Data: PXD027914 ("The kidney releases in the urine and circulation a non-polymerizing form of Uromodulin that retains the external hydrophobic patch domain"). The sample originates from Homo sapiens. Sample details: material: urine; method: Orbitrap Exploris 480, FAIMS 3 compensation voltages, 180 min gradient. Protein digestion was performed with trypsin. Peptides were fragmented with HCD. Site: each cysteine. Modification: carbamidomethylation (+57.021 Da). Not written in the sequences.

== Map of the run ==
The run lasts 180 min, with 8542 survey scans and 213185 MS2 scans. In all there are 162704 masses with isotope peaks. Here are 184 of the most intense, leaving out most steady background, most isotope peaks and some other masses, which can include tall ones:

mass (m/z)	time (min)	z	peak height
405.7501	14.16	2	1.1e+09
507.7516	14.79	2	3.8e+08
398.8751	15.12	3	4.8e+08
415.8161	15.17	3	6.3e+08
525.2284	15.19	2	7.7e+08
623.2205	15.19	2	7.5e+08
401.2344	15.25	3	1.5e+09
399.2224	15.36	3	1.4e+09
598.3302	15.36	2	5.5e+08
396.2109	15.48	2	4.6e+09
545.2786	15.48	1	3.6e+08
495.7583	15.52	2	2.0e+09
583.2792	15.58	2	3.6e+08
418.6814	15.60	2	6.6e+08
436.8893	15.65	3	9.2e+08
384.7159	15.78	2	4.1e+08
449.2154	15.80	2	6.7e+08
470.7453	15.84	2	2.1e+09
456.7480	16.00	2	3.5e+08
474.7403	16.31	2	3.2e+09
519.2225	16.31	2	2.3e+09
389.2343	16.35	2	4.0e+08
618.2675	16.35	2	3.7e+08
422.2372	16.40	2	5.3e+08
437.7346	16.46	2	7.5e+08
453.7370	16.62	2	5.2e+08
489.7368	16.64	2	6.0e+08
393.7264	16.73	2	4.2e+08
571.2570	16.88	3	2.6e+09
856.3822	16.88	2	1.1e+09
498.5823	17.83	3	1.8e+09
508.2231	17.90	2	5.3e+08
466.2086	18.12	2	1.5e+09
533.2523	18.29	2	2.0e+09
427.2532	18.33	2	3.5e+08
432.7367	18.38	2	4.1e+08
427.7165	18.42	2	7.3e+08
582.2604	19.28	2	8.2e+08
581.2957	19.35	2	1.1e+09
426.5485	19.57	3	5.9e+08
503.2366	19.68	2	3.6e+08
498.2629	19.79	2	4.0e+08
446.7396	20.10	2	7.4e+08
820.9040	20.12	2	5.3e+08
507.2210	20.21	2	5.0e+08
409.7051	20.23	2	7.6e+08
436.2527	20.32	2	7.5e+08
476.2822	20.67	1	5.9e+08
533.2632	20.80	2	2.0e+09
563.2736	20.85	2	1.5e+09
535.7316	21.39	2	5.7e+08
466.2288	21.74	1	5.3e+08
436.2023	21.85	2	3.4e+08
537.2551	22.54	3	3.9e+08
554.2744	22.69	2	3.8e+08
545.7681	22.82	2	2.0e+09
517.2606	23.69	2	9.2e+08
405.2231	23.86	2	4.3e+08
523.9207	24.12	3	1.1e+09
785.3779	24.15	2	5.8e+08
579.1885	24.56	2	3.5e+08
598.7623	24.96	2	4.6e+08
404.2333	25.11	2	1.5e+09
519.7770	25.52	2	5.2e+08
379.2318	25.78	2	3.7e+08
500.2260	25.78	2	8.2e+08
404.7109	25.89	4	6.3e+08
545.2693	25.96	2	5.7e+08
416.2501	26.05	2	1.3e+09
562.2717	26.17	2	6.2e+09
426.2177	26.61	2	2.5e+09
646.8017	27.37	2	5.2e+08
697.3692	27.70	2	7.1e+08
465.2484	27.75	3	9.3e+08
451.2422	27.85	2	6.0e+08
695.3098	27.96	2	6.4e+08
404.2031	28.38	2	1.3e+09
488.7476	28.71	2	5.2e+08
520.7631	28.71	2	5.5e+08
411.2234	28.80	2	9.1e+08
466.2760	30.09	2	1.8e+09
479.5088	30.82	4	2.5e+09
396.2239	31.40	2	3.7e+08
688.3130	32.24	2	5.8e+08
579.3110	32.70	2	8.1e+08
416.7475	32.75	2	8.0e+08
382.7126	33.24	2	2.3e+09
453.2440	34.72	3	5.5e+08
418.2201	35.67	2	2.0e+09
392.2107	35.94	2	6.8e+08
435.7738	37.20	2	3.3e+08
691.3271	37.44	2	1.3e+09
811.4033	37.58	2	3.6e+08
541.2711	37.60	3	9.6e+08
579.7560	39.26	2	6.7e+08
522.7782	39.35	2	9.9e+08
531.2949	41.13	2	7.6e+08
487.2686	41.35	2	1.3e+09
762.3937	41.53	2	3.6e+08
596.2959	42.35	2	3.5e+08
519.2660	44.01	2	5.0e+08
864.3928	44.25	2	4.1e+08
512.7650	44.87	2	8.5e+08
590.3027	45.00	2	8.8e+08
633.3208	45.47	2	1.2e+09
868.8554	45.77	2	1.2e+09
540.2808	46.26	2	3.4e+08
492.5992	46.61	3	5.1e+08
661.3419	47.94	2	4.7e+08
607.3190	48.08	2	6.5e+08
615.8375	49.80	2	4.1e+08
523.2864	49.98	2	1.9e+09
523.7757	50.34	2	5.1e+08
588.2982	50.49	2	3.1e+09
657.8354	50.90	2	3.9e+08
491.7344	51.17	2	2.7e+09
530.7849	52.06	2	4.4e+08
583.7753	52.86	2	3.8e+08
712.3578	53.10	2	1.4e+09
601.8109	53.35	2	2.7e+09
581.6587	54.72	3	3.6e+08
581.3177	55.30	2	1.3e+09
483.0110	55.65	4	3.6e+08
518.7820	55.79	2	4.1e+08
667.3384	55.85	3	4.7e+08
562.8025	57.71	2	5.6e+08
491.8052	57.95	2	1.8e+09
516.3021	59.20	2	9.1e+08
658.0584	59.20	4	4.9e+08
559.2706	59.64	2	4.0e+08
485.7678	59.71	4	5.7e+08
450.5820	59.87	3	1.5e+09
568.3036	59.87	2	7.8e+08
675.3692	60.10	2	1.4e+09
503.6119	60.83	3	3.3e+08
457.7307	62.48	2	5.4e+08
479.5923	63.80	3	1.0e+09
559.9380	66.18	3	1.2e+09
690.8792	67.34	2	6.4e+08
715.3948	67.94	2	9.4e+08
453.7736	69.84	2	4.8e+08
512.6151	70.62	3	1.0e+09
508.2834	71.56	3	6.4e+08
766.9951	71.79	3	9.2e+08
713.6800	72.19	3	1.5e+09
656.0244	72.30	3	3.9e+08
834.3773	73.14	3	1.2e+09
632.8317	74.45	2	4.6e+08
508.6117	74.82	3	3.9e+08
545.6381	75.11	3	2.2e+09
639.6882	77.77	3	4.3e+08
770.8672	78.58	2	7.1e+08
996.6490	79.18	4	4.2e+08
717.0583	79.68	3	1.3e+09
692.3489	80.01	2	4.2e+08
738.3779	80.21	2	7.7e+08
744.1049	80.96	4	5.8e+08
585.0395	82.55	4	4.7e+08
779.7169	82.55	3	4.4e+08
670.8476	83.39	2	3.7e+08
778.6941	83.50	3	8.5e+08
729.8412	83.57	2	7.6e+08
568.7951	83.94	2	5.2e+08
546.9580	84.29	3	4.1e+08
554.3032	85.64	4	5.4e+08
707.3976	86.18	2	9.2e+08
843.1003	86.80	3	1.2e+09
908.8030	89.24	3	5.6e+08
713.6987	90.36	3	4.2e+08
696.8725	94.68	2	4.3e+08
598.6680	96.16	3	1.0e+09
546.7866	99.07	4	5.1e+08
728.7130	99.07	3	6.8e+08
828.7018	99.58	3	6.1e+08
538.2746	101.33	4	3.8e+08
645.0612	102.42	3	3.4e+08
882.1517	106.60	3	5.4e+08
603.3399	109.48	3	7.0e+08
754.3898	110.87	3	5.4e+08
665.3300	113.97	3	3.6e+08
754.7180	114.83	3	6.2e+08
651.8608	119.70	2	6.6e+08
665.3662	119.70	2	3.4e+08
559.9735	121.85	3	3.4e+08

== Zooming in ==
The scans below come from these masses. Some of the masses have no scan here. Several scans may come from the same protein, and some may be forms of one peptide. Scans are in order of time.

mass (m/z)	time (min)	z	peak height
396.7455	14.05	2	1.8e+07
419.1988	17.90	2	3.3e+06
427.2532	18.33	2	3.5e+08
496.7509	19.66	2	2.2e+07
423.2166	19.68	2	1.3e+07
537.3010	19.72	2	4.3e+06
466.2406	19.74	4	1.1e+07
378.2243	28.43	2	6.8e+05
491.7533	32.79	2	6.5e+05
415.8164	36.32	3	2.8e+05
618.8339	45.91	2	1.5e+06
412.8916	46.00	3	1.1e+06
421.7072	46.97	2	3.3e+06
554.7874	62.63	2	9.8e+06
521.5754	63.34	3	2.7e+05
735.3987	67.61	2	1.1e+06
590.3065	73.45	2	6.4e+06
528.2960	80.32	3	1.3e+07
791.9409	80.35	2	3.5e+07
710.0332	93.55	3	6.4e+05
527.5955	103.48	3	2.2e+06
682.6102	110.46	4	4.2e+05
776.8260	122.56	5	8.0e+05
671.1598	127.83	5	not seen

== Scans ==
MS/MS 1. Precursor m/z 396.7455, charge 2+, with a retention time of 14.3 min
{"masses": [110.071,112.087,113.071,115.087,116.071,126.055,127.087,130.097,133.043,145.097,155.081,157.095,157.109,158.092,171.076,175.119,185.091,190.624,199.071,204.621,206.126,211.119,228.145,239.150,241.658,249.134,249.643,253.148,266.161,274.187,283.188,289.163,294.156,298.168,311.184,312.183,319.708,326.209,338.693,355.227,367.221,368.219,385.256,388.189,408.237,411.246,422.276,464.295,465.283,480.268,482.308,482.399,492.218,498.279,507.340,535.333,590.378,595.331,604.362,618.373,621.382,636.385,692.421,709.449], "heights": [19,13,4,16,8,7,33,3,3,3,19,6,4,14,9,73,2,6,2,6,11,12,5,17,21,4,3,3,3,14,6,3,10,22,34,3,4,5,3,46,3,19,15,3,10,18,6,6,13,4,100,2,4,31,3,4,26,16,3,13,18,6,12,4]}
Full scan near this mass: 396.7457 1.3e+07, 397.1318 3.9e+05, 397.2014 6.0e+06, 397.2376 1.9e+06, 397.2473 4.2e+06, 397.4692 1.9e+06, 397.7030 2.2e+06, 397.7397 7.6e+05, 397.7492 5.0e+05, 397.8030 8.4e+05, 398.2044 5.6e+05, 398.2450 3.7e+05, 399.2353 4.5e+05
Peaks accounted for: 175.119 -> y1 +R, 385.256 -> y3 +PL, 482.308 -> y4 +P, 241.658 -> y4^2, 319.708 -> y5^2 +R, 709.449 -> y6 +A, 355.227 -> y6^2, 155.081 -> b2 +T[Dehydrated]A, 311.184 -> b3 +R, 408.237 -> b4 +P, 204.621 -> b4^2, 253.148 -> b5^2 +P, 618.373 -> b6 +L, 157.109 -> y1-H2O, 158.092 -> y1-NH3, 464.295 -> y4-H2O, 465.283 -> y4-NH3, 621.382 -> y5-NH3, 692.421 -> y6-NH3, 294.156 -> b3-NH3, 127.087 -> a2, 283.188 -> a3, 590.378 -> a6, 228.145 -> int AR, 112.087 -> imm. R-NH3
Proposed peptide: T[Dehydrated]ARPPLR, 90%

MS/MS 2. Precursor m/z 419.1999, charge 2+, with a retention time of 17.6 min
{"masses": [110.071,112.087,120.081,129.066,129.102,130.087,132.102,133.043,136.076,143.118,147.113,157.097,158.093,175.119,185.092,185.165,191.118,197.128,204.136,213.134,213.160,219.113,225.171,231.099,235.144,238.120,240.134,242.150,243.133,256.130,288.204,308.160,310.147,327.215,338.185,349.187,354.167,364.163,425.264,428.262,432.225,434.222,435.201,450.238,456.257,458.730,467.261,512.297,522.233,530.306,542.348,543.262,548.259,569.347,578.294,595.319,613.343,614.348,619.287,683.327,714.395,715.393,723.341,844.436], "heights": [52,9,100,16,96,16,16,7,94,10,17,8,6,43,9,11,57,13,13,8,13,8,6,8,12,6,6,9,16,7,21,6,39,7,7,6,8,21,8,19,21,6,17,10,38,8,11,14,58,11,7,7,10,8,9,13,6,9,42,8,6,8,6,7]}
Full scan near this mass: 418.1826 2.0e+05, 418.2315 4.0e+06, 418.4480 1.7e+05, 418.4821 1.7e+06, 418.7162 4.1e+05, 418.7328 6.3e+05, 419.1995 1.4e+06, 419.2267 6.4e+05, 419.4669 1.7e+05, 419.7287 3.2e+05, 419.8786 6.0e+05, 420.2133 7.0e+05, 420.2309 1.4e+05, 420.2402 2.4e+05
Peaks accounted for: 147.113 -> y1 +K, 204.136 -> y2 +G, 364.163 -> y3 +C, 435.201 -> y4 +A, 522.233 -> y5 +S, 619.287 -> y6 +P, 310.147 -> y6^2, 219.113 -> b2 +AF, 129.102 -> y1-H2O, 130.087 -> y1-NH3, 191.118 -> a2, 238.120 -> int PSA-H2O, 256.130 -> int PSA, 120.081 -> imm. F, 133.043 -> imm. C(cam)
Proposed peptide: AFPSACGK, 99%
From: Phosphoenolpyruvate carboxykinase, cytosolic [GTP] (PCK1, P35558) (or a close relative)

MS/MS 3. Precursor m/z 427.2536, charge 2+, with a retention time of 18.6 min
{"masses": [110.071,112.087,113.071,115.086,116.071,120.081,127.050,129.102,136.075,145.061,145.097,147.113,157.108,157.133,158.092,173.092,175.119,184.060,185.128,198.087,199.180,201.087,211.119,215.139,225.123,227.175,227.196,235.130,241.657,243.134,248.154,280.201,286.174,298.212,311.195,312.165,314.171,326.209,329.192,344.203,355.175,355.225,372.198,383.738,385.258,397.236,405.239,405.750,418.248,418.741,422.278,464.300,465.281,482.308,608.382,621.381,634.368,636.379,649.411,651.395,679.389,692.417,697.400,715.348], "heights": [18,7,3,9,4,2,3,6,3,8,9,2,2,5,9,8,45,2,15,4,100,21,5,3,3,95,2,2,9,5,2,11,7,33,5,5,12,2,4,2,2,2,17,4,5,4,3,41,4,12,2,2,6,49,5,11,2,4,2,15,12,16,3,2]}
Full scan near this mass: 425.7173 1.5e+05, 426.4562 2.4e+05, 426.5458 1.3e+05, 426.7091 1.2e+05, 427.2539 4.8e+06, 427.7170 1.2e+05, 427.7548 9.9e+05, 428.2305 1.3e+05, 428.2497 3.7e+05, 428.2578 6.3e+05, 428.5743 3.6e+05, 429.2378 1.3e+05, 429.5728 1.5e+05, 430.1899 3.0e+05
Relative to scan 1, the neutral mass is about 61.02 Da heavier. The peaks in common include that scan's y1, y3, y4, y4^2 and y6^2. Moved by the same mass, divided by the ion's charge: scan 1's b3 to 372.198, b4^2 to 235.130, b6 to 679.389.
Peaks accounted for: 175.119 -> y1 +R, 385.258 -> y3 +PL, 482.308 -> y4 +P, 241.657 -> y4^2, 355.225 -> y6^2 +AR, 145.061 -> b1 +[Carbamyl]-T, 372.198 -> b3 +AR, 235.130 -> b4^2 +P, 679.389 -> b6 +PL, 157.108 -> y1-H2O, 158.092 -> y1-NH3, 464.300 -> y4-H2O, 465.281 -> y4-NH3, 621.381 -> y5-NH3, 311.195 -> y5-NH3^2, 692.417 -> y6-NH3, 198.087 -> b2-H2O, 355.175 -> b3-NH3, 344.203 -> a3, 651.395 -> a6, 418.248 -> precursor-H2O^2, 418.741 -> precursor-NH3^2, 112.087 -> imm. R-NH3
Proposed peptide: [Carbamyl]-TARPPLR, 90%

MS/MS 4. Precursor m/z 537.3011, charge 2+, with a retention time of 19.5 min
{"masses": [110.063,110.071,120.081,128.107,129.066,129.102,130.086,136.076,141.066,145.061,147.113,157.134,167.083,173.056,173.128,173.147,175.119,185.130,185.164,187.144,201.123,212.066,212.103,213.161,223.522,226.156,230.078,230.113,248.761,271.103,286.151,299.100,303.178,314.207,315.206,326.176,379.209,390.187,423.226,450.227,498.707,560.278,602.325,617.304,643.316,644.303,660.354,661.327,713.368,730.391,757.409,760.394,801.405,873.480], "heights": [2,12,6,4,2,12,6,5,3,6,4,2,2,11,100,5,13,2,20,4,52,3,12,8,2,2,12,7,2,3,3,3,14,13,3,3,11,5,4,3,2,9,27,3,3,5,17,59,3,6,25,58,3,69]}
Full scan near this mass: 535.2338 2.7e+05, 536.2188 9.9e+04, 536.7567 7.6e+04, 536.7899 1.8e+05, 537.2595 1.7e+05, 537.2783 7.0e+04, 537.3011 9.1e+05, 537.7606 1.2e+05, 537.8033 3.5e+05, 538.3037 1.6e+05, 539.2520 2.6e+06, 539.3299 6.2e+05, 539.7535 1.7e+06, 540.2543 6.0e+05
Peaks accounted for: 175.119 -> y1 +R, 303.178 -> y2 +Q, 560.278 -> y4 +QE, 661.327 -> y5 +T, 760.394 -> y6 +V, 873.480 -> y7 +I, 201.123 -> b2 +TV, 314.207 -> b3 +I, 286.151 -> y2-NH3, 643.316 -> y5-H2O, 644.303 -> y5-NH3, 173.128 -> a2, 185.164 -> int VI-CO, 212.103 -> int TQ-H2O, 213.161 -> int VI, 230.113 -> int TQ
Proposed peptide: TVIVTQEQR, 99%
From: Phosphoenolpyruvate carboxykinase, cytosolic [GTP] (PCK1, P35558)

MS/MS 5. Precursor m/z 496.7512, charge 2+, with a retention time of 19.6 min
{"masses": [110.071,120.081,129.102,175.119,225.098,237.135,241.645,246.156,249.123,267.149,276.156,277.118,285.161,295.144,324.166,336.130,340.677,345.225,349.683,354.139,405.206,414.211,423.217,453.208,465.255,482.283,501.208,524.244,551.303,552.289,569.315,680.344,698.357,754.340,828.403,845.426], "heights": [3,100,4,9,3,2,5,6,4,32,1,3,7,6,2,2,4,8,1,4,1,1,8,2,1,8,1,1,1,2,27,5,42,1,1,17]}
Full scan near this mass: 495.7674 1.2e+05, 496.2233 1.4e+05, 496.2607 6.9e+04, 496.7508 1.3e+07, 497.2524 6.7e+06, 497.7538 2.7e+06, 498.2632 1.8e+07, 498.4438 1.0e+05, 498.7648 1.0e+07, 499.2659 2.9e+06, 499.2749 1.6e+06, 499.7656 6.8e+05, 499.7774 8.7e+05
Peaks accounted for: 175.119 -> y1 +R, 246.156 -> y2 +A, 345.225 -> y3 +V, 482.283 -> y4 +H, 241.645 -> y4^2, 569.315 -> y5 +S, 285.161 -> y5^2, 698.357 -> y6 +E, 349.683 -> y6^2, 845.426 -> y7 +F, 423.217 -> y7^2, 295.144 -> b2 +FF, 465.255 -> y4-NH3, 551.303 -> y5-H2O, 552.289 -> y5-NH3, 276.156 -> y5-H2O^2, 680.344 -> y6-H2O, 340.677 -> y6-H2O^2, 828.403 -> y7-NH3, 414.211 -> y7-H2O^2, 267.149 -> a2, 225.098 -> int SH, 237.135 -> int HV, 249.123 -> int FE-CO, 277.118 -> int FE, 324.166 -> int SHV, 336.130 -> int ESH-H2O, 354.139 -> int ESH, 453.208 -> int ESHV, 501.208 -> int FESH, 110.071 -> imm. H, 120.081 -> imm. F
Proposed peptide: FFESHVAR, 99%
From: Stromal cell-derived factor 1 (CXCL12, P48061)

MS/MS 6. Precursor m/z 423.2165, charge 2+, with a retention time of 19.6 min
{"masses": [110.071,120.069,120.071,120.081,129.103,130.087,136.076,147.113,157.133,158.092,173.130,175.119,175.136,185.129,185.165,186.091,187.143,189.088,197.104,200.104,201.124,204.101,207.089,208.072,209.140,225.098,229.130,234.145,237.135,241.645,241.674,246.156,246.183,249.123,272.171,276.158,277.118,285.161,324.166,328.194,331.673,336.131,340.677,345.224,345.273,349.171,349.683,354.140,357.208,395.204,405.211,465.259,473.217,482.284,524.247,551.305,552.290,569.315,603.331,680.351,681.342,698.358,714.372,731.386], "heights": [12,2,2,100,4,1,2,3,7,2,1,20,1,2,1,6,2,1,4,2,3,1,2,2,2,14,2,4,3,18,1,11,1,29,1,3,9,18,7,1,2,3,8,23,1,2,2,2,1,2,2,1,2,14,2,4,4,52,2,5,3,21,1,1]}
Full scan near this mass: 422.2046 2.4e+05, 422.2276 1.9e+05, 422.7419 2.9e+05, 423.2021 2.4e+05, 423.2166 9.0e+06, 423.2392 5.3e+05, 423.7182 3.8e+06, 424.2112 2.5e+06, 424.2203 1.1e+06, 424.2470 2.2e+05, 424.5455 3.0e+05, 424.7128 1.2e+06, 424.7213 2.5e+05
Relative to scan 5, this peptide measures about 147.07 Da lighter. The two peak together, so the shorter may have broken off the longer in the ion source. Shared peaks include that scan's y2, y3, y4, y4^2, y5, y5^2, y6 and y6^2.
Peaks accounted for: 175.119 -> y1 +R, 246.156 -> y2 +A, 345.224 -> y3 +V, 482.284 -> y4 +H, 241.645 -> y4^2, 569.315 -> y5 +S, 285.161 -> y5^2, 698.358 -> y6 +E, 349.683 -> y6^2, 277.118 -> b2 +FE, 158.092 -> y1-NH3, 229.130 -> y2-NH3, 328.194 -> y3-NH3, 465.259 -> y4-NH3, 551.305 -> y5-H2O, 552.290 -> y5-NH3, 276.158 -> y5-H2O^2, 680.351 -> y6-H2O, 340.677 -> y6-H2O^2, 249.123 -> a2, 197.104 -> int SH-CO, 207.089 -> int SH-H2O, 209.140 -> int HV-CO, 225.098 -> int SH, 237.135 -> int HV, 324.166 -> int SHV, 336.131 -> int ESH-H2O, 354.140 -> int ESH, 395.204 -> int SHVA, 110.071 -> imm. H, 120.081 -> imm. F
Proposed peptide: FESHVAR, 99%
From: Stromal cell-derived factor 1 (CXCL12, P48061)

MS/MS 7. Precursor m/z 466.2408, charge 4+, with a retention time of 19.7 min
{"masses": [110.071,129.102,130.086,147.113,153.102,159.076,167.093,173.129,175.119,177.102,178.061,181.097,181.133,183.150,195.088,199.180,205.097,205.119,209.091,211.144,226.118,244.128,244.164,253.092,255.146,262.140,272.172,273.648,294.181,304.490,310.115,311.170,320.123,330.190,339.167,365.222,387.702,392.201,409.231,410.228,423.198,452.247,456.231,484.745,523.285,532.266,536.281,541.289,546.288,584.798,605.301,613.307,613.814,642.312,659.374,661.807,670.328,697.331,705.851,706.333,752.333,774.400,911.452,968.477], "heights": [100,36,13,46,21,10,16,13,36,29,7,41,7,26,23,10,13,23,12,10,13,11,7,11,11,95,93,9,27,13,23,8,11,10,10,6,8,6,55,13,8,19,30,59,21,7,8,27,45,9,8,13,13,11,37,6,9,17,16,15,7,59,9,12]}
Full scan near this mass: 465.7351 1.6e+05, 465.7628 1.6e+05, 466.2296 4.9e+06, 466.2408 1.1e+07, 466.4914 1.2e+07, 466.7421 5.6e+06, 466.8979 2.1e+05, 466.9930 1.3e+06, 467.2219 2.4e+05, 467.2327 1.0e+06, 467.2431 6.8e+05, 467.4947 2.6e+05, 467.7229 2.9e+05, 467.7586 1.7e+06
Peaks accounted for: 147.113 -> y1 +K, 244.164 -> y2 +P, 968.477 -> y8, 484.745 -> y8^2, 541.289 -> y9^2 +L, 584.798 -> y10^2 +S, 129.102 -> y1-H2O, 130.086 -> y1-NH3, 339.167 -> b6-NH3^2, 546.288 -> b10-H2O^2, 110.071 -> imm. H
Proposed peptide: EHVLQSSLSQEHKDPK, 50% / something unlisted, 50%
From: DNA-binding protein RFX5 (RFX5, P48382), if the peptide is right

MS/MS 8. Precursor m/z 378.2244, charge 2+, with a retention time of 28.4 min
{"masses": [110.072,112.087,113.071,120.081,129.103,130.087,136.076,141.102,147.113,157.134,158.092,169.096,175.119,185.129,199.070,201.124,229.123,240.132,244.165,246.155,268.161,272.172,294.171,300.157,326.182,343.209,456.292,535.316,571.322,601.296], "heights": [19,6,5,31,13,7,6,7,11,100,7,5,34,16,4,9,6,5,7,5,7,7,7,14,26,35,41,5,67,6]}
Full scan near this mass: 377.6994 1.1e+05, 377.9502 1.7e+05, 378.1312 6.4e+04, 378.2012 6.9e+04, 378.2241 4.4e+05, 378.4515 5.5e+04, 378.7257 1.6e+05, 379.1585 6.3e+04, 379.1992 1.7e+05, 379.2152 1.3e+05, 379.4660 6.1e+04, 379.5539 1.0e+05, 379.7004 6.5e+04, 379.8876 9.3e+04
Peaks accounted for: nothing assigned
Proposed peptide: not identified

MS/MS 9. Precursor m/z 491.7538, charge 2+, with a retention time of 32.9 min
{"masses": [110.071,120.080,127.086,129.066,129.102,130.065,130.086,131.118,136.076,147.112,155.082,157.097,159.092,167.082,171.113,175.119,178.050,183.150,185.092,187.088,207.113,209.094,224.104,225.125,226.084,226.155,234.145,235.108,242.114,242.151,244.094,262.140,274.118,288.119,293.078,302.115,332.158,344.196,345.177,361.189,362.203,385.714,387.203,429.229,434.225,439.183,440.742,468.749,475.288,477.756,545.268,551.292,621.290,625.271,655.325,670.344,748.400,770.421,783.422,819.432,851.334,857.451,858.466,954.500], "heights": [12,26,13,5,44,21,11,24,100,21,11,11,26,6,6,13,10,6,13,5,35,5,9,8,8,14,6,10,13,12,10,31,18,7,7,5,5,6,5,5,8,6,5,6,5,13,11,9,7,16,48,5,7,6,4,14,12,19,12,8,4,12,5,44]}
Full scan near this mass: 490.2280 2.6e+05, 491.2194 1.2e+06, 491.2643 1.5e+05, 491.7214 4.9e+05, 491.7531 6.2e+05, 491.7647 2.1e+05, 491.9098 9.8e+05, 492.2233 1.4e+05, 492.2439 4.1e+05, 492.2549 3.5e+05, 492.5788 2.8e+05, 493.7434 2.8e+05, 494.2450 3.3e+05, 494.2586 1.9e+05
Peaks accounted for: 147.112 -> y1 +K, 234.145 -> y2 +S, 362.203 -> y3 +Q, 475.288 -> y4 +I, 748.400 -> y6 +SW, 819.432 -> y7 +A, 235.108 -> b2 +YA, 129.102 -> y1-H2O, 130.086 -> y1-NH3, 344.196 -> y3-H2O, 345.177 -> y3-NH3, 207.113 -> a2, 387.203 -> int SWI, 136.076 -> imm. Y, 159.092 -> imm. W
Proposed peptide: YASWIQSK, 95%
From: Prostasin (PRSS8, Q16651)

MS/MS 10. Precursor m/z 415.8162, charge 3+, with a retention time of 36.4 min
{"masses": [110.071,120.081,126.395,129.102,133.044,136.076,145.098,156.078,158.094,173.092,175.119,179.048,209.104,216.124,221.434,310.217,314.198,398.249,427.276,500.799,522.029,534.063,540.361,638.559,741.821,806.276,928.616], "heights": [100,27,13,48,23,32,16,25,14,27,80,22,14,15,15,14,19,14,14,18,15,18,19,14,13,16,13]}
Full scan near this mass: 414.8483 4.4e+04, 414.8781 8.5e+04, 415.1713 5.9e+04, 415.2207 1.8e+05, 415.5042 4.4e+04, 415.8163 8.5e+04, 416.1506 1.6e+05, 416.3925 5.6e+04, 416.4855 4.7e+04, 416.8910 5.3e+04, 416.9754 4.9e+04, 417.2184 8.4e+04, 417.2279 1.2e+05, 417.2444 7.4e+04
Peaks accounted for: nothing assigned
Proposed peptide: no reliable match

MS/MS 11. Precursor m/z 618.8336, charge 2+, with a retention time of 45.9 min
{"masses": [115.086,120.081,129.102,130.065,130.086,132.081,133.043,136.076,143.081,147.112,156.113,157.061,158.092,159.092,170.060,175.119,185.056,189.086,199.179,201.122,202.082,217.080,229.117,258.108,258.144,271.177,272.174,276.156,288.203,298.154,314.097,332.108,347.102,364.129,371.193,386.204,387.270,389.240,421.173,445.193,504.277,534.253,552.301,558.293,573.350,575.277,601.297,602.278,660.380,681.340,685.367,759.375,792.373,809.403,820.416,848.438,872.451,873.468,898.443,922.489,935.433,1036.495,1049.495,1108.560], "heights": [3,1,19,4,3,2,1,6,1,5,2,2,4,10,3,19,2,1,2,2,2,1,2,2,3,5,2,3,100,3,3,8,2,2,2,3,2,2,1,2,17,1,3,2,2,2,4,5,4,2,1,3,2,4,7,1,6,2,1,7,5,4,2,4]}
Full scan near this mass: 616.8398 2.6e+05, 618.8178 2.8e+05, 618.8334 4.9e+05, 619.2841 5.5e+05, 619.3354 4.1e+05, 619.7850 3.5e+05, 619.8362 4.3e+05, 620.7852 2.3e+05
Peaks accounted for: 147.112 -> y1 +K, 276.156 -> y2 +E, 389.240 -> y3 +L, 552.301 -> y4 +Y, 681.340 -> y5 +E, 809.403 -> y6 +Q, 922.489 -> y7 +I, 1108.560 -> y8 +W, 685.367 -> b5, 848.438 -> b6 +Y, 129.102 -> y1-H2O, 130.086 -> y1-NH3, 258.144 -> y2-H2O, 792.373 -> y6-NH3, 298.154 -> b2-NH3, 136.076 -> imm. Y, 159.092 -> imm. W
Proposed peptide: KWIQEYLEK, 99%
From: Stromal cell-derived factor 1 (CXCL12, P48061)

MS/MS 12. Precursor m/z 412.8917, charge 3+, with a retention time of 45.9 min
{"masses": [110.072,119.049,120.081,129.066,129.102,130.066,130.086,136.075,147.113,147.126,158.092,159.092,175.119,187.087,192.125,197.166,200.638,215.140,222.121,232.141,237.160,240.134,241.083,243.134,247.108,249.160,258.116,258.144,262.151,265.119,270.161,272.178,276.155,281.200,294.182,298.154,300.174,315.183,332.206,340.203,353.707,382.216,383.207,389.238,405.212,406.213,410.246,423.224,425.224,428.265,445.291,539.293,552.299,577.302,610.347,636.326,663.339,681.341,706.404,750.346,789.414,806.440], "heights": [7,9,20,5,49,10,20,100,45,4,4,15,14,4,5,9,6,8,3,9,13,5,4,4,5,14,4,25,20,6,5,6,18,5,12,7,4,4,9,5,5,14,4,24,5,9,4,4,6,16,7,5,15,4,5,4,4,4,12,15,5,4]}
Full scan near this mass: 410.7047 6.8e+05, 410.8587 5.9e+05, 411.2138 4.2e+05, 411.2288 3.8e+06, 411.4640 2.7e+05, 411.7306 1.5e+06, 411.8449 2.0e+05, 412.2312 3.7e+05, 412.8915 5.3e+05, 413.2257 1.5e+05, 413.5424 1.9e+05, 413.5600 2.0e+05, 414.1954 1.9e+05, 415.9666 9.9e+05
Same neutral mass as scan 11, in a different charge state and at about the same time. The peaks in common include scan 11's y1, y2, y3, y4 and y5.
Peaks accounted for: 147.113 -> y1 +K, 276.155 -> y2 +E, 389.238 -> y3 +L, 552.299 -> y4 +Y, 681.341 -> y5 +E, 405.212 -> y6^2 +Q, 315.183 -> b2 +KW, 158.092 -> b2^2, 428.265 -> b3 +I, 129.102 -> y1-H2O, 130.086 -> y1-NH3, 258.144 -> y2-H2O, 130.066 -> y2-NH3^2, 663.339 -> y5-H2O, 298.154 -> b2-NH3, 539.293 -> b4-NH3, 215.140 -> int LE-CO, 243.134 -> int LE, 136.075 -> imm. Y, 159.092 -> imm. W
Proposed peptide: KWIQEYLEK, 99%
From: Stromal cell-derived factor 1 (CXCL12, P48061)

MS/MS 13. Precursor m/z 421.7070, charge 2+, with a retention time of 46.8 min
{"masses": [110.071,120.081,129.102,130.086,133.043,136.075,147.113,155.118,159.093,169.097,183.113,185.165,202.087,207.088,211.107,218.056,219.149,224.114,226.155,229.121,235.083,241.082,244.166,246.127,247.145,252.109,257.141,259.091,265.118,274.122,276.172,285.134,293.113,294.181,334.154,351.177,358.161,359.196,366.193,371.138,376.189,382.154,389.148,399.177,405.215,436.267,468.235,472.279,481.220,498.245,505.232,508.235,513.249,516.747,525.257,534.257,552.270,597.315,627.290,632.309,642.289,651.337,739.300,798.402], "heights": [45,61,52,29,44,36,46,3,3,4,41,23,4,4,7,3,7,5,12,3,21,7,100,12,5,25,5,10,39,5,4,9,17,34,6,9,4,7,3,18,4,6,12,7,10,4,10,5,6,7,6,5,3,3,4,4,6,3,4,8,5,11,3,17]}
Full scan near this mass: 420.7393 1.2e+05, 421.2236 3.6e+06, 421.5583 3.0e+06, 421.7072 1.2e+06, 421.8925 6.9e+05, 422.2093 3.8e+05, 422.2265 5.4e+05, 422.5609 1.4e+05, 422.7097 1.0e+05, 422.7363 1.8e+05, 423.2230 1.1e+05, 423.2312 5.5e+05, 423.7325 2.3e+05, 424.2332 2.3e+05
Peaks accounted for: 147.113 -> y1 +K, 244.166 -> y2 +P, 359.196 -> y3 +D, 472.279 -> y4 +I, 632.309 -> y5 +C, 366.193 -> y6^2 +V, 211.107 -> b2 +[Gln->pyro-Glu]-QV, 371.138 -> b3 +C, 129.102 -> y1-H2O, 130.086 -> y1-NH3, 226.155 -> y2-H2O, 183.113 -> a2, 389.148 -> int CID, 133.043 -> imm. C(cam)
Proposed peptide: [Gln->pyro-Glu]-QVCIDPK, 99%
From: Stromal cell-derived factor 1 (CXCL12, P48061)

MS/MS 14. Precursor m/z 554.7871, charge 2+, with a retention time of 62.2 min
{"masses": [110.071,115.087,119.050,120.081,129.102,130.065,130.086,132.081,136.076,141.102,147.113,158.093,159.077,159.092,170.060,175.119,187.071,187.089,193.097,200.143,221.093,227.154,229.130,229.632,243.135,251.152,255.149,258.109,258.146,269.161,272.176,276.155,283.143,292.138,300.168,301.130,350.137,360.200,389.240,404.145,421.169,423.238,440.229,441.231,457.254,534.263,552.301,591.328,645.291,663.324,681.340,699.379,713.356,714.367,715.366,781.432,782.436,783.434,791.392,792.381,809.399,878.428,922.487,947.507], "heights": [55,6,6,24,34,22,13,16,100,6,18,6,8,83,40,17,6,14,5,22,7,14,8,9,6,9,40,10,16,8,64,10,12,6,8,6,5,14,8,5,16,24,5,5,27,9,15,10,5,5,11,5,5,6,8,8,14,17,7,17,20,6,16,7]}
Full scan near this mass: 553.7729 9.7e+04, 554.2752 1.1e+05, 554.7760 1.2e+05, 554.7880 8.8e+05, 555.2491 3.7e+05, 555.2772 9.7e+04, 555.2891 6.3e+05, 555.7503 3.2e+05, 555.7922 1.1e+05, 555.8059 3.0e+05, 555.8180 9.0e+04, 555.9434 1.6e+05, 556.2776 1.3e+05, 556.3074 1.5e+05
Compared with scan 11, the neutral mass is about 128.09 Da lighter. Recurring here: scan 11's y1, y2, y3, y4, y5, y6 and y7.
Peaks accounted for: 147.113 -> y1 +K, 276.155 -> y2 +E, 389.240 -> y3 +L, 552.301 -> y4 +Y, 681.340 -> y5 +E, 809.399 -> y6 +Q, 922.487 -> y7 +I, 300.168 -> b2 +WI, 129.102 -> y1-H2O, 130.086 -> y1-NH3, 258.146 -> y2-H2O, 663.324 -> y5-H2O, 791.392 -> y6-H2O, 792.381 -> y6-NH3, 272.176 -> a2, 421.169 -> int QEY, 136.076 -> imm. Y, 159.092 -> imm. W
Proposed peptide: WIQEYLEK, 99%
From: Stromal cell-derived factor 1 (CXCL12, P48061)

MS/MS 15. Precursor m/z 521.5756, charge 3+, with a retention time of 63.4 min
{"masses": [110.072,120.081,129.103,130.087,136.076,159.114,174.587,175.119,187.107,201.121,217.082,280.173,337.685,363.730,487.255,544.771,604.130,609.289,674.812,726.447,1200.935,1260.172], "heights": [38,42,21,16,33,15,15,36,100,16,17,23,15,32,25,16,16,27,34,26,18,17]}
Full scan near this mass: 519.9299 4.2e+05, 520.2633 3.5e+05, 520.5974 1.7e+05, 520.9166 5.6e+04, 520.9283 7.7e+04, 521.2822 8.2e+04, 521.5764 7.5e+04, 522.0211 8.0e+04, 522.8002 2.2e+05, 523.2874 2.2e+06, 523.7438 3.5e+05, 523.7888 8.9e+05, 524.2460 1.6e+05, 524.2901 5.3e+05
Peaks accounted for: 175.119 -> y1 +R, 280.173 -> y4^2 +RLD, 337.685 -> y5^2 +D, 487.255 -> y8^2 +AVE, 544.771 -> y9^2 +D, 609.289 -> y10^2 +E, 674.812 -> y11^2 +M, 187.107 -> a2
Proposed peptide: DVMEDAVEDRLDR, 99%
From: Syntaxin-binding protein 2 (STXBP2, Q15833)

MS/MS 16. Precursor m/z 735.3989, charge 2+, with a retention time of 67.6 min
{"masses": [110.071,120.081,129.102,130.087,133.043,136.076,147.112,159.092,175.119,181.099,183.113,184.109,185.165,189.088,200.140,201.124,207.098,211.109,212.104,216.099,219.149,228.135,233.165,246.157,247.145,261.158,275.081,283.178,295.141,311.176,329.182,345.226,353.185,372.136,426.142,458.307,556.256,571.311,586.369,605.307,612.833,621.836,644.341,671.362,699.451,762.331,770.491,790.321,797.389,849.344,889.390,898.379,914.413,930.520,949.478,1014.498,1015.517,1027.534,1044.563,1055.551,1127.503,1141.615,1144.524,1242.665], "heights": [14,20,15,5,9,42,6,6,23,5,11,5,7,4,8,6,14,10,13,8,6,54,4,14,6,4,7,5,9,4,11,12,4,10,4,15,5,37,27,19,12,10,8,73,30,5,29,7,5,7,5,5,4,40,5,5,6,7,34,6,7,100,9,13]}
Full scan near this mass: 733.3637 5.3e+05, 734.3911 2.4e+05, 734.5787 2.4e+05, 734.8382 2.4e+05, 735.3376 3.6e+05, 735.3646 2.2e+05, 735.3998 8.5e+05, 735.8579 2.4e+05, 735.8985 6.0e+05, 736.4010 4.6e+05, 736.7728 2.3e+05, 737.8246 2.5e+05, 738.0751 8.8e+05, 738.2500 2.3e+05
Peaks accounted for: 175.119 -> y1 +R, 246.157 -> y2 +A, 345.226 -> y3 +V, 458.307 -> y4 +I, 586.369 -> y5 +Q, 699.451 -> y6 +L, 770.491 -> y7 +A, 930.520 -> y8 +C, 1044.563 -> y9 +N, 1141.615 -> y10 +P, 571.311 -> y10^2, 1242.665 -> y11 +T, 621.836 -> y11^2, 228.135 -> b2 +LN, 329.182 -> b3 +T, 1027.534 -> y9-NH3, 612.833 -> y11-H2O^2, 211.109 -> b2-NH3, 200.140 -> a2, 184.109 -> int PN-CO, 212.104 -> int PN, 216.099 -> int NT, 275.081 -> int NC, 372.136 -> int PNC, 556.256 -> int PNCAL, 133.043 -> imm. C(cam)
Proposed peptide: LNTPNCALQIVAR, 99%
From: Stromal cell-derived factor 1 (CXCL12, P48061)

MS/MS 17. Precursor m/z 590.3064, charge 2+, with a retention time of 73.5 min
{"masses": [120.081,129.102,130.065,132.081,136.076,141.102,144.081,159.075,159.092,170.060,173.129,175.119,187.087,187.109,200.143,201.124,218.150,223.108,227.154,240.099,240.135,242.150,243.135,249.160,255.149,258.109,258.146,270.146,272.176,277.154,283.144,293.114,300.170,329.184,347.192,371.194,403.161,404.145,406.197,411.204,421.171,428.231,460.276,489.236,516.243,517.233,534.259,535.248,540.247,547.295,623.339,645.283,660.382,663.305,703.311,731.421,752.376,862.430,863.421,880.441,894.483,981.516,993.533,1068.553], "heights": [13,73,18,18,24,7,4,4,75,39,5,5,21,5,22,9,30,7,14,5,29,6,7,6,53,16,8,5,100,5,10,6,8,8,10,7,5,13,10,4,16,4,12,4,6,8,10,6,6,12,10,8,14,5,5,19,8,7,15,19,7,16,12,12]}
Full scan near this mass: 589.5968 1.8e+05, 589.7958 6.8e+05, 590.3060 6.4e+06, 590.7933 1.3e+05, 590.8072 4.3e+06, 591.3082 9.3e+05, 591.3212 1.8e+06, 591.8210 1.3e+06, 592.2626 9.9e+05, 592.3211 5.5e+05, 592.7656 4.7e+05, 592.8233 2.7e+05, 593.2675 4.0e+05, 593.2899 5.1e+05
Against scan 14, this peptide measures about 71.04 Da heavier. The peaks in common include that scan's b2. Shifted by that mass: that scan's y1 to 218.150 (y2 here), y2 to 347.192 (y3 here), y3 to 460.276 (y4 here), y4 to 623.339 (y5 here), y5 to 752.376 (y6 here).
Peaks accounted for: 218.150 -> y2 +KA, 347.192 -> y3 +E, 460.276 -> y4 +L, 623.339 -> y5 +Y, 752.376 -> y6 +E, 880.441 -> y7 +Q, 993.533 -> y8 +I, 300.170 -> b2 +WI, 428.231 -> b3 +Q, 201.124 -> y2-NH3, 329.184 -> y3-H2O, 862.430 -> y7-H2O, 863.421 -> y7-NH3, 411.204 -> b3-NH3, 540.247 -> b4-NH3, 703.311 -> b5-NH3, 272.176 -> a2, 371.194 -> int IQE, 403.161 -> int QEY-H2O, 406.197 -> int EYL, 421.171 -> int QEY, 534.259 -> int IQEY, 136.076 -> imm. Y, 159.092 -> imm. W
Proposed peptide: WIQEYLEKA, 99%
From: Stromal cell-derived factor 1 (CXCL12, P48061)

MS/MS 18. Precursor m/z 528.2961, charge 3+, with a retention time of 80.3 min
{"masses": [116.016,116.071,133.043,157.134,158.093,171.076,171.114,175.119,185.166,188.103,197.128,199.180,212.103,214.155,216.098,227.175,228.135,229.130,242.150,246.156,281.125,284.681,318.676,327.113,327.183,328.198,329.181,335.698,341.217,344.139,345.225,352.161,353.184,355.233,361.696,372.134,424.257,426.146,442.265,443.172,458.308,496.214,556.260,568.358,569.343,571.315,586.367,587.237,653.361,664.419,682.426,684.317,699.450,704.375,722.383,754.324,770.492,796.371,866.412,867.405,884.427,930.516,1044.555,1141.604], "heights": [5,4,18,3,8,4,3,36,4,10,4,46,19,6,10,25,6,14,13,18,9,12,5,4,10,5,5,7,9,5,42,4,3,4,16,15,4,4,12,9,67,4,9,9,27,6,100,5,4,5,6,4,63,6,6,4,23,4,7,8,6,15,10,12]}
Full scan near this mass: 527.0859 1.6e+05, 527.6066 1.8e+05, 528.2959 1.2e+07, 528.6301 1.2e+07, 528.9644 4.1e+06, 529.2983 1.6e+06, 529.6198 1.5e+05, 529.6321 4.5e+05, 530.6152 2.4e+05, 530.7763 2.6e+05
Against scan 16, this peptide measures about 113.08 Da heavier. Shared peaks include scan 16's y4, y5, y6, y7, y8, y9, y10 and y10^2. Shifted by that mass: that scan's b2 to 341.217 (b3 here), b3 to 442.265 (b4 here).
Peaks accounted for: 175.119 -> y1 +R, 246.156 -> y2 +A, 345.225 -> y3 +V, 458.308 -> y4 +I, 586.367 -> y5 +Q, 699.450 -> y6 +L, 770.492 -> y7 +A, 930.516 -> y8 +C, 1044.555 -> y9 +N, 1141.604 -> y10 +P, 571.315 -> y10^2, 227.175 -> b2 +IL, 341.217 -> b3 +N, 442.265 -> b4 +T, 653.361 -> b6 +PN, 884.427 -> b8 +CA, 158.093 -> y1-NH3, 229.130 -> y2-NH3, 328.198 -> y3-NH3, 569.343 -> y5-NH3, 682.426 -> y6-NH3, 424.257 -> b4-H2O, 796.371 -> b7-NH3, 866.412 -> b8-H2O, 867.405 -> b8-NH3, 199.180 -> a2, 171.114 -> int VA, 188.103 -> int NT-CO, 212.103 -> int PN, 214.155 -> int LQ-CO, 216.098 -> int NT, 228.135 -> int LN, 242.150 -> int LQ, 329.181 -> int LNT, 355.233 -> int LQI, 372.134 -> int PNC, 443.172 -> int PNCA, 684.317 -> int PNCALQ, 133.043 -> imm. C(cam)
Proposed peptide: ILNTPNCALQIVAR, 99%
From: Stromal cell-derived factor 1 (CXCL12, P48061)

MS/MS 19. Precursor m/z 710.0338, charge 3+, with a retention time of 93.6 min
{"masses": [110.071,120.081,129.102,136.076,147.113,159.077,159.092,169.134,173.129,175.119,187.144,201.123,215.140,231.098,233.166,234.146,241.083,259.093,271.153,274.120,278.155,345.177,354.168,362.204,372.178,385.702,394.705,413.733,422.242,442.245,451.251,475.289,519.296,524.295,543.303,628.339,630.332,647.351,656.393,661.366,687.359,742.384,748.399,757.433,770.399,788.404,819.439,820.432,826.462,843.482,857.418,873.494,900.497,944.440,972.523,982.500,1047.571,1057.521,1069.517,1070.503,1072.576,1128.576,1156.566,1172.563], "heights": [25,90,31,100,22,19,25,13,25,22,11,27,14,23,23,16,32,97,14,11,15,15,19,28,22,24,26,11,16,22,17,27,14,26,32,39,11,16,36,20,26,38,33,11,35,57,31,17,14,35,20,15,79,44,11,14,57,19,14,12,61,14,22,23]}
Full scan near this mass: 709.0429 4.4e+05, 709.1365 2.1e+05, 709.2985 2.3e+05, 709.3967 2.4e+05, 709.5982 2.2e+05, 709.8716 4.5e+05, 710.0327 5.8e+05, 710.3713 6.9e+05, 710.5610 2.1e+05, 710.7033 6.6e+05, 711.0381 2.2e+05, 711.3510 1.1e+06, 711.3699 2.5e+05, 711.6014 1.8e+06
Compared with scan 9, the neutral mass is about 1145.59 Da heavier. Recurring here: scan 9's y1, y2, y3, y4, y6 and y7.
Peaks accounted for: 147.113 -> y1 +K, 234.146 -> y2 +S, 362.204 -> y3 +Q, 475.289 -> y4 +I, 661.366 -> y5 +W, 748.399 -> y6 +S, 819.439 -> y7 +A, 982.500 -> y8 +Y, 1069.517 -> y9 +S, 1156.566 -> y10 +S, 271.153 -> b2 +NR, 524.295 -> b5 +PGV, 687.359 -> b6 +Y, 788.404 -> b7 +T, 394.705 -> b7^2, 451.251 -> b8^2 +L, 972.523 -> b9 +A, 129.102 -> y1-H2O, 345.177 -> y3-NH3, 770.399 -> b7-H2O, 385.702 -> b7-H2O^2, 442.245 -> b8-H2O^2, 1128.576 -> b11-H2O, 136.076 -> imm. Y, 159.092 -> imm. W
Proposed peptide: NRPGVYTLASSYASWIQSK, 99%
From: Prostasin (PRSS8, Q16651)

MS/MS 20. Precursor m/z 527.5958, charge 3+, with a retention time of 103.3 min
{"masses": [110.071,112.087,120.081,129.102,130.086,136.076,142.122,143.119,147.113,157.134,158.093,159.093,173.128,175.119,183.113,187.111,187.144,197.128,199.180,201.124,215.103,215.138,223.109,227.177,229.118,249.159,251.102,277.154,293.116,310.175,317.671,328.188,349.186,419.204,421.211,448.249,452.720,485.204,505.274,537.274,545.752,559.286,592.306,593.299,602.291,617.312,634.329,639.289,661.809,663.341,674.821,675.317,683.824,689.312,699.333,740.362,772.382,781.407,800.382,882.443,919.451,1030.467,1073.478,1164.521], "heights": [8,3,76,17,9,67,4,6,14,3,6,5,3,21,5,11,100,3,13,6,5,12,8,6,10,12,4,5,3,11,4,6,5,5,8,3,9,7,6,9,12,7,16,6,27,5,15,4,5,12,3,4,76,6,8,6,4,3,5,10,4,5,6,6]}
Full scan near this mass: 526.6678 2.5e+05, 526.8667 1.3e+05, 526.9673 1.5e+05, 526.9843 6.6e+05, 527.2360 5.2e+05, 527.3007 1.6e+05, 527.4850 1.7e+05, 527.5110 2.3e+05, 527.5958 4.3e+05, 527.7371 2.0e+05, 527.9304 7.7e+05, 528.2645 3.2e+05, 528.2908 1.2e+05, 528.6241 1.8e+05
Peaks accounted for: nothing assigned
Proposed peptide: no reliable match

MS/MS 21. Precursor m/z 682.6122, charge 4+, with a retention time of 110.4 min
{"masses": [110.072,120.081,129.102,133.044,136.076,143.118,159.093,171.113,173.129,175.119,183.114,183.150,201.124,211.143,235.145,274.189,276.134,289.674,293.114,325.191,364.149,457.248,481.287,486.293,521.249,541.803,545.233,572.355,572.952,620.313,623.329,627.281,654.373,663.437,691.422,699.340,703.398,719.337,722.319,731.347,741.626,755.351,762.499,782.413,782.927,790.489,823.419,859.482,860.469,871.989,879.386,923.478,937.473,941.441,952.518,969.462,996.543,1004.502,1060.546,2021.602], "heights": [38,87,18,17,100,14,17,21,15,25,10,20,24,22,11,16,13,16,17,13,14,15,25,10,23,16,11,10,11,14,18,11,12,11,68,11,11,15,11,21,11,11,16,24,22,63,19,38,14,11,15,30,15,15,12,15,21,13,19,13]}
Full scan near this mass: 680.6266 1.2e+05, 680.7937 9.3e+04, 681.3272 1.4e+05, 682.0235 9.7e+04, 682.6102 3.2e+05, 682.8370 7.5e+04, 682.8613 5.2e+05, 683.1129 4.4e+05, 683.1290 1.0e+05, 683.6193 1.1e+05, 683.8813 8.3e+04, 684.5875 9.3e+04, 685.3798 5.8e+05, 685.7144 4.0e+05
Peaks accounted for: 175.119 -> y1 +R, 521.249 -> y5, 620.313 -> y6 +V, 923.478 -> y9 +GVF, 1060.546 -> y10 +H, 731.347 -> y13^2 +SWQ, 823.419 -> y15^2 +AL, 969.462 -> y17^2 +YE, 481.287 -> b5, 289.674 -> b6^2 +P, 691.422 -> b7 +L, 790.489 -> b8 +V, 541.803 -> b10^2 +YE, 457.248 -> y5-CH4SO, 859.482 -> y9-CH4SO, 937.473 -> y17-CH4SO^2, 762.499 -> a8, 173.129 -> int LS-CO, 183.114 -> int LS-H2O, 183.150 -> int PL-CO, 201.124 -> int LS, 211.143 -> int PL, 293.114 -> int YE, 364.149 -> int YEA, 110.072 -> imm. H, 120.081 -> imm. F, 136.076 -> imm. Y, 159.093 -> imm. W
Proposed peptide: RPAGVPLVYEALSWQHGVFVGAAM[Oxidation]R, 90%
From: Phosphoenolpyruvate carboxykinase, cytosolic [GTP] (PCK1, P35558)

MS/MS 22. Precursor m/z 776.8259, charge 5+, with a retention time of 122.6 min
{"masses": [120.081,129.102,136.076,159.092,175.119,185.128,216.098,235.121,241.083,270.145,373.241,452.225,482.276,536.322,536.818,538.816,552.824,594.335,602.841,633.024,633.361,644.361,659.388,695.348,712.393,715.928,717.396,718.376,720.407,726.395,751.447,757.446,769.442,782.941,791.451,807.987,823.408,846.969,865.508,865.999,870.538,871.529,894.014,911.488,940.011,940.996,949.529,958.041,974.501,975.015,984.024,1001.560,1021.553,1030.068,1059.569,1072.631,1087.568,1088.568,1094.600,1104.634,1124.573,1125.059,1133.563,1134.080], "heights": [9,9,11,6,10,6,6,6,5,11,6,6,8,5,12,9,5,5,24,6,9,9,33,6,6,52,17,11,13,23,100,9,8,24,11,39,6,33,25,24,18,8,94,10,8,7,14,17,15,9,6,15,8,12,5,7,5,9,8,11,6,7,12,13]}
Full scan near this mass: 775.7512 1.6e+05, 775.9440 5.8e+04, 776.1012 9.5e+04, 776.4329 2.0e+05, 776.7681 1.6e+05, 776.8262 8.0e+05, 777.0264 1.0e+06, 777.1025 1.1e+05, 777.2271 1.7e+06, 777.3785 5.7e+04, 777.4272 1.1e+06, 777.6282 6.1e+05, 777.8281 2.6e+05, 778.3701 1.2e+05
Peaks accounted for: 175.119 -> y1 +R, 720.407 -> y6, 482.276 -> y8^2 +SR, 538.816 -> y9^2 +L, 602.841 -> y10^2 +Q, 659.388 -> y11^2 +L, 715.928 -> y12^2 +L, 751.447 -> y13^2 +A, 807.987 -> y14^2 +I, 865.508 -> y15^2 +D, 894.014 -> y16^2 +G, 958.041 -> y17^2 +Q, 1001.560 -> y18^2 +S, 1030.068 -> y19^2 +G, 1094.600 -> y20^2 +E, 644.361 -> b6, 757.446 -> b7 +I, 870.538 -> b8 +I, 1104.634 -> b10 +PH, 552.824 -> b10^2, 726.395 -> b13^2 +PSY, 782.941 -> b14^2 +L, 846.969 -> b15^2 +Q, 911.488 -> b16^2 +E, 940.011 -> b17^2 +G, 1133.563 -> b21^2, 594.335 -> y10-NH3^2, 949.529 -> y17-NH3^2, 1021.553 -> y19-NH3^2, 270.145 -> b3-H2O, 717.396 -> b13-H2O^2, 974.501 -> b18-H2O^2, 975.015 -> b18-NH3^2, 1124.573 -> b21-H2O^2, 1125.059 -> b21-NH3^2, 185.128 -> int IA, 216.098 -> int SQ, 235.121 -> int PH, 695.348 -> int PHPSYL, 120.081 -> imm. F, 136.076 -> imm. Y
Proposed peptide: VSTLKDIIPHPSYLQEGSQGDIALLQLSRPITFSR, 99%
From: Prostasin (PRSS8, Q16651)

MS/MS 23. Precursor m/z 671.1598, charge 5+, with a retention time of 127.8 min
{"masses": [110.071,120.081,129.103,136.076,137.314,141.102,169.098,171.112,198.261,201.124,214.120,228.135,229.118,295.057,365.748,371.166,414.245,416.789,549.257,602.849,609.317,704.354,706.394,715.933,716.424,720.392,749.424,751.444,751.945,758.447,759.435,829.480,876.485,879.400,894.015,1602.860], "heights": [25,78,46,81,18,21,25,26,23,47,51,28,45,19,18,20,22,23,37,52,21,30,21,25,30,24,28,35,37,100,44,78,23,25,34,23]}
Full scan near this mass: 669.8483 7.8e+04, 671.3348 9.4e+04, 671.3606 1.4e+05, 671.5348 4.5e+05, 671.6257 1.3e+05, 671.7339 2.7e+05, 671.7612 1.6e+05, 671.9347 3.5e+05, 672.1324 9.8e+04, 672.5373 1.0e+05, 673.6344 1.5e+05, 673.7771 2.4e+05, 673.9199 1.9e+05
Compared with scan 22, the neutral mass is about 528.33 Da lighter. The peaks in common include scan 22's y6, y10^2, y12^2, y13^2 and y16^2. Moved by the same mass: scan 22's b7 to 229.118 (b2 here).
Peaks accounted for: 720.392 -> y6, 602.849 -> y10^2, 715.933 -> y12^2 +LL, 751.444 -> y13^2 +A, 894.015 -> y16^2 +GDI, 229.118 -> b2 +DI, 201.124 -> a2, 110.071 -> imm. H, 120.081 -> imm. F, 136.076 -> imm. Y, 751.945 -> y13^2 M+1
Proposed peptide: DIIPHPSYLQEGSQGDIALLQLSRPITFSR, 60% / something unlisted, 40%
From: Prostasin (PRSS8, Q16651), if the peptide is right

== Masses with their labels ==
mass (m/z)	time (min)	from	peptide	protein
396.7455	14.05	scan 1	T[Dehydrated]ARPPLR	-
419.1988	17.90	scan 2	AFPSACGK	PCK1 (or a close relative)
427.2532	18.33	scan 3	[Carbamyl]-TARPPLR	-
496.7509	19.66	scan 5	FFESHVAR	CXCL12
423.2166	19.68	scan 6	FESHVAR	CXCL12
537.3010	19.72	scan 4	TVIVTQEQR	PCK1
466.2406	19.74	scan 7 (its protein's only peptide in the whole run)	EHVLQSSLSQEHKDPK (uncertain)	RFX5, if the peptide is right (rests on one peptide)
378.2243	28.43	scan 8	unlabelled	-
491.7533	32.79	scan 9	YASWIQSK	PRSS8
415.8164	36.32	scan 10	unlabelled	-
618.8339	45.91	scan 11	KWIQEYLEK	CXCL12
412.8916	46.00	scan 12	KWIQEYLEK	CXCL12
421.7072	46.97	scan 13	[Gln->pyro-Glu]-QVCIDPK	CXCL12
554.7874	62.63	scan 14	WIQEYLEK	CXCL12
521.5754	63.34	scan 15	DVMEDAVEDRLDR	STXBP2
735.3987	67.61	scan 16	LNTPNCALQIVAR	CXCL12
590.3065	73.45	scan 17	WIQEYLEKA	CXCL12
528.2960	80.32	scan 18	ILNTPNCALQIVAR	CXCL12
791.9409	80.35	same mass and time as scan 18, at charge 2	ILNTPNCALQIVAR	CXCL12
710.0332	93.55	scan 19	NRPGVYTLASSYASWIQSK	PRSS8
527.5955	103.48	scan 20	unlabelled	-
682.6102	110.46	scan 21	RPAGVPLVYEALSWQHGVFVGAAM[Oxidation]R	PCK1
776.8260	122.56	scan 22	VSTLKDIIPHPSYLQEGSQGDIALLQLSRPITFSR	PRSS8
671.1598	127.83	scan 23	DIIPHPSYLQEGSQGDIALLQLSRPITFSR (uncertain)	PRSS8, if the peptide is right

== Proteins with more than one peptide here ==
- Scans 2, 4 and 21: 3 peptides of Phosphoenolpyruvate carboxykinase, cytosolic [GTP] (PCK1, P35558). These scans cover residues 92-100, 283-290 and 437-461 of its 622 residues. 1 of the peptides could also come from a close relative.
- Scans 5, 6, 11, 12, 13, 14, 16, 17 and 18: 8 peptides of Stromal cell-derived factor 1 (CXCL12, P48061). These scans cover residues 34-41, 49-62, 69-75 and 77-86 of its 93 residues.
- Scans 9, 19 and 22: 3 peptides of Prostasin (PRSS8, Q16651). These scans cover residues 114-148 and 266-284 of its 343 residues. Scan 23 may belong here too.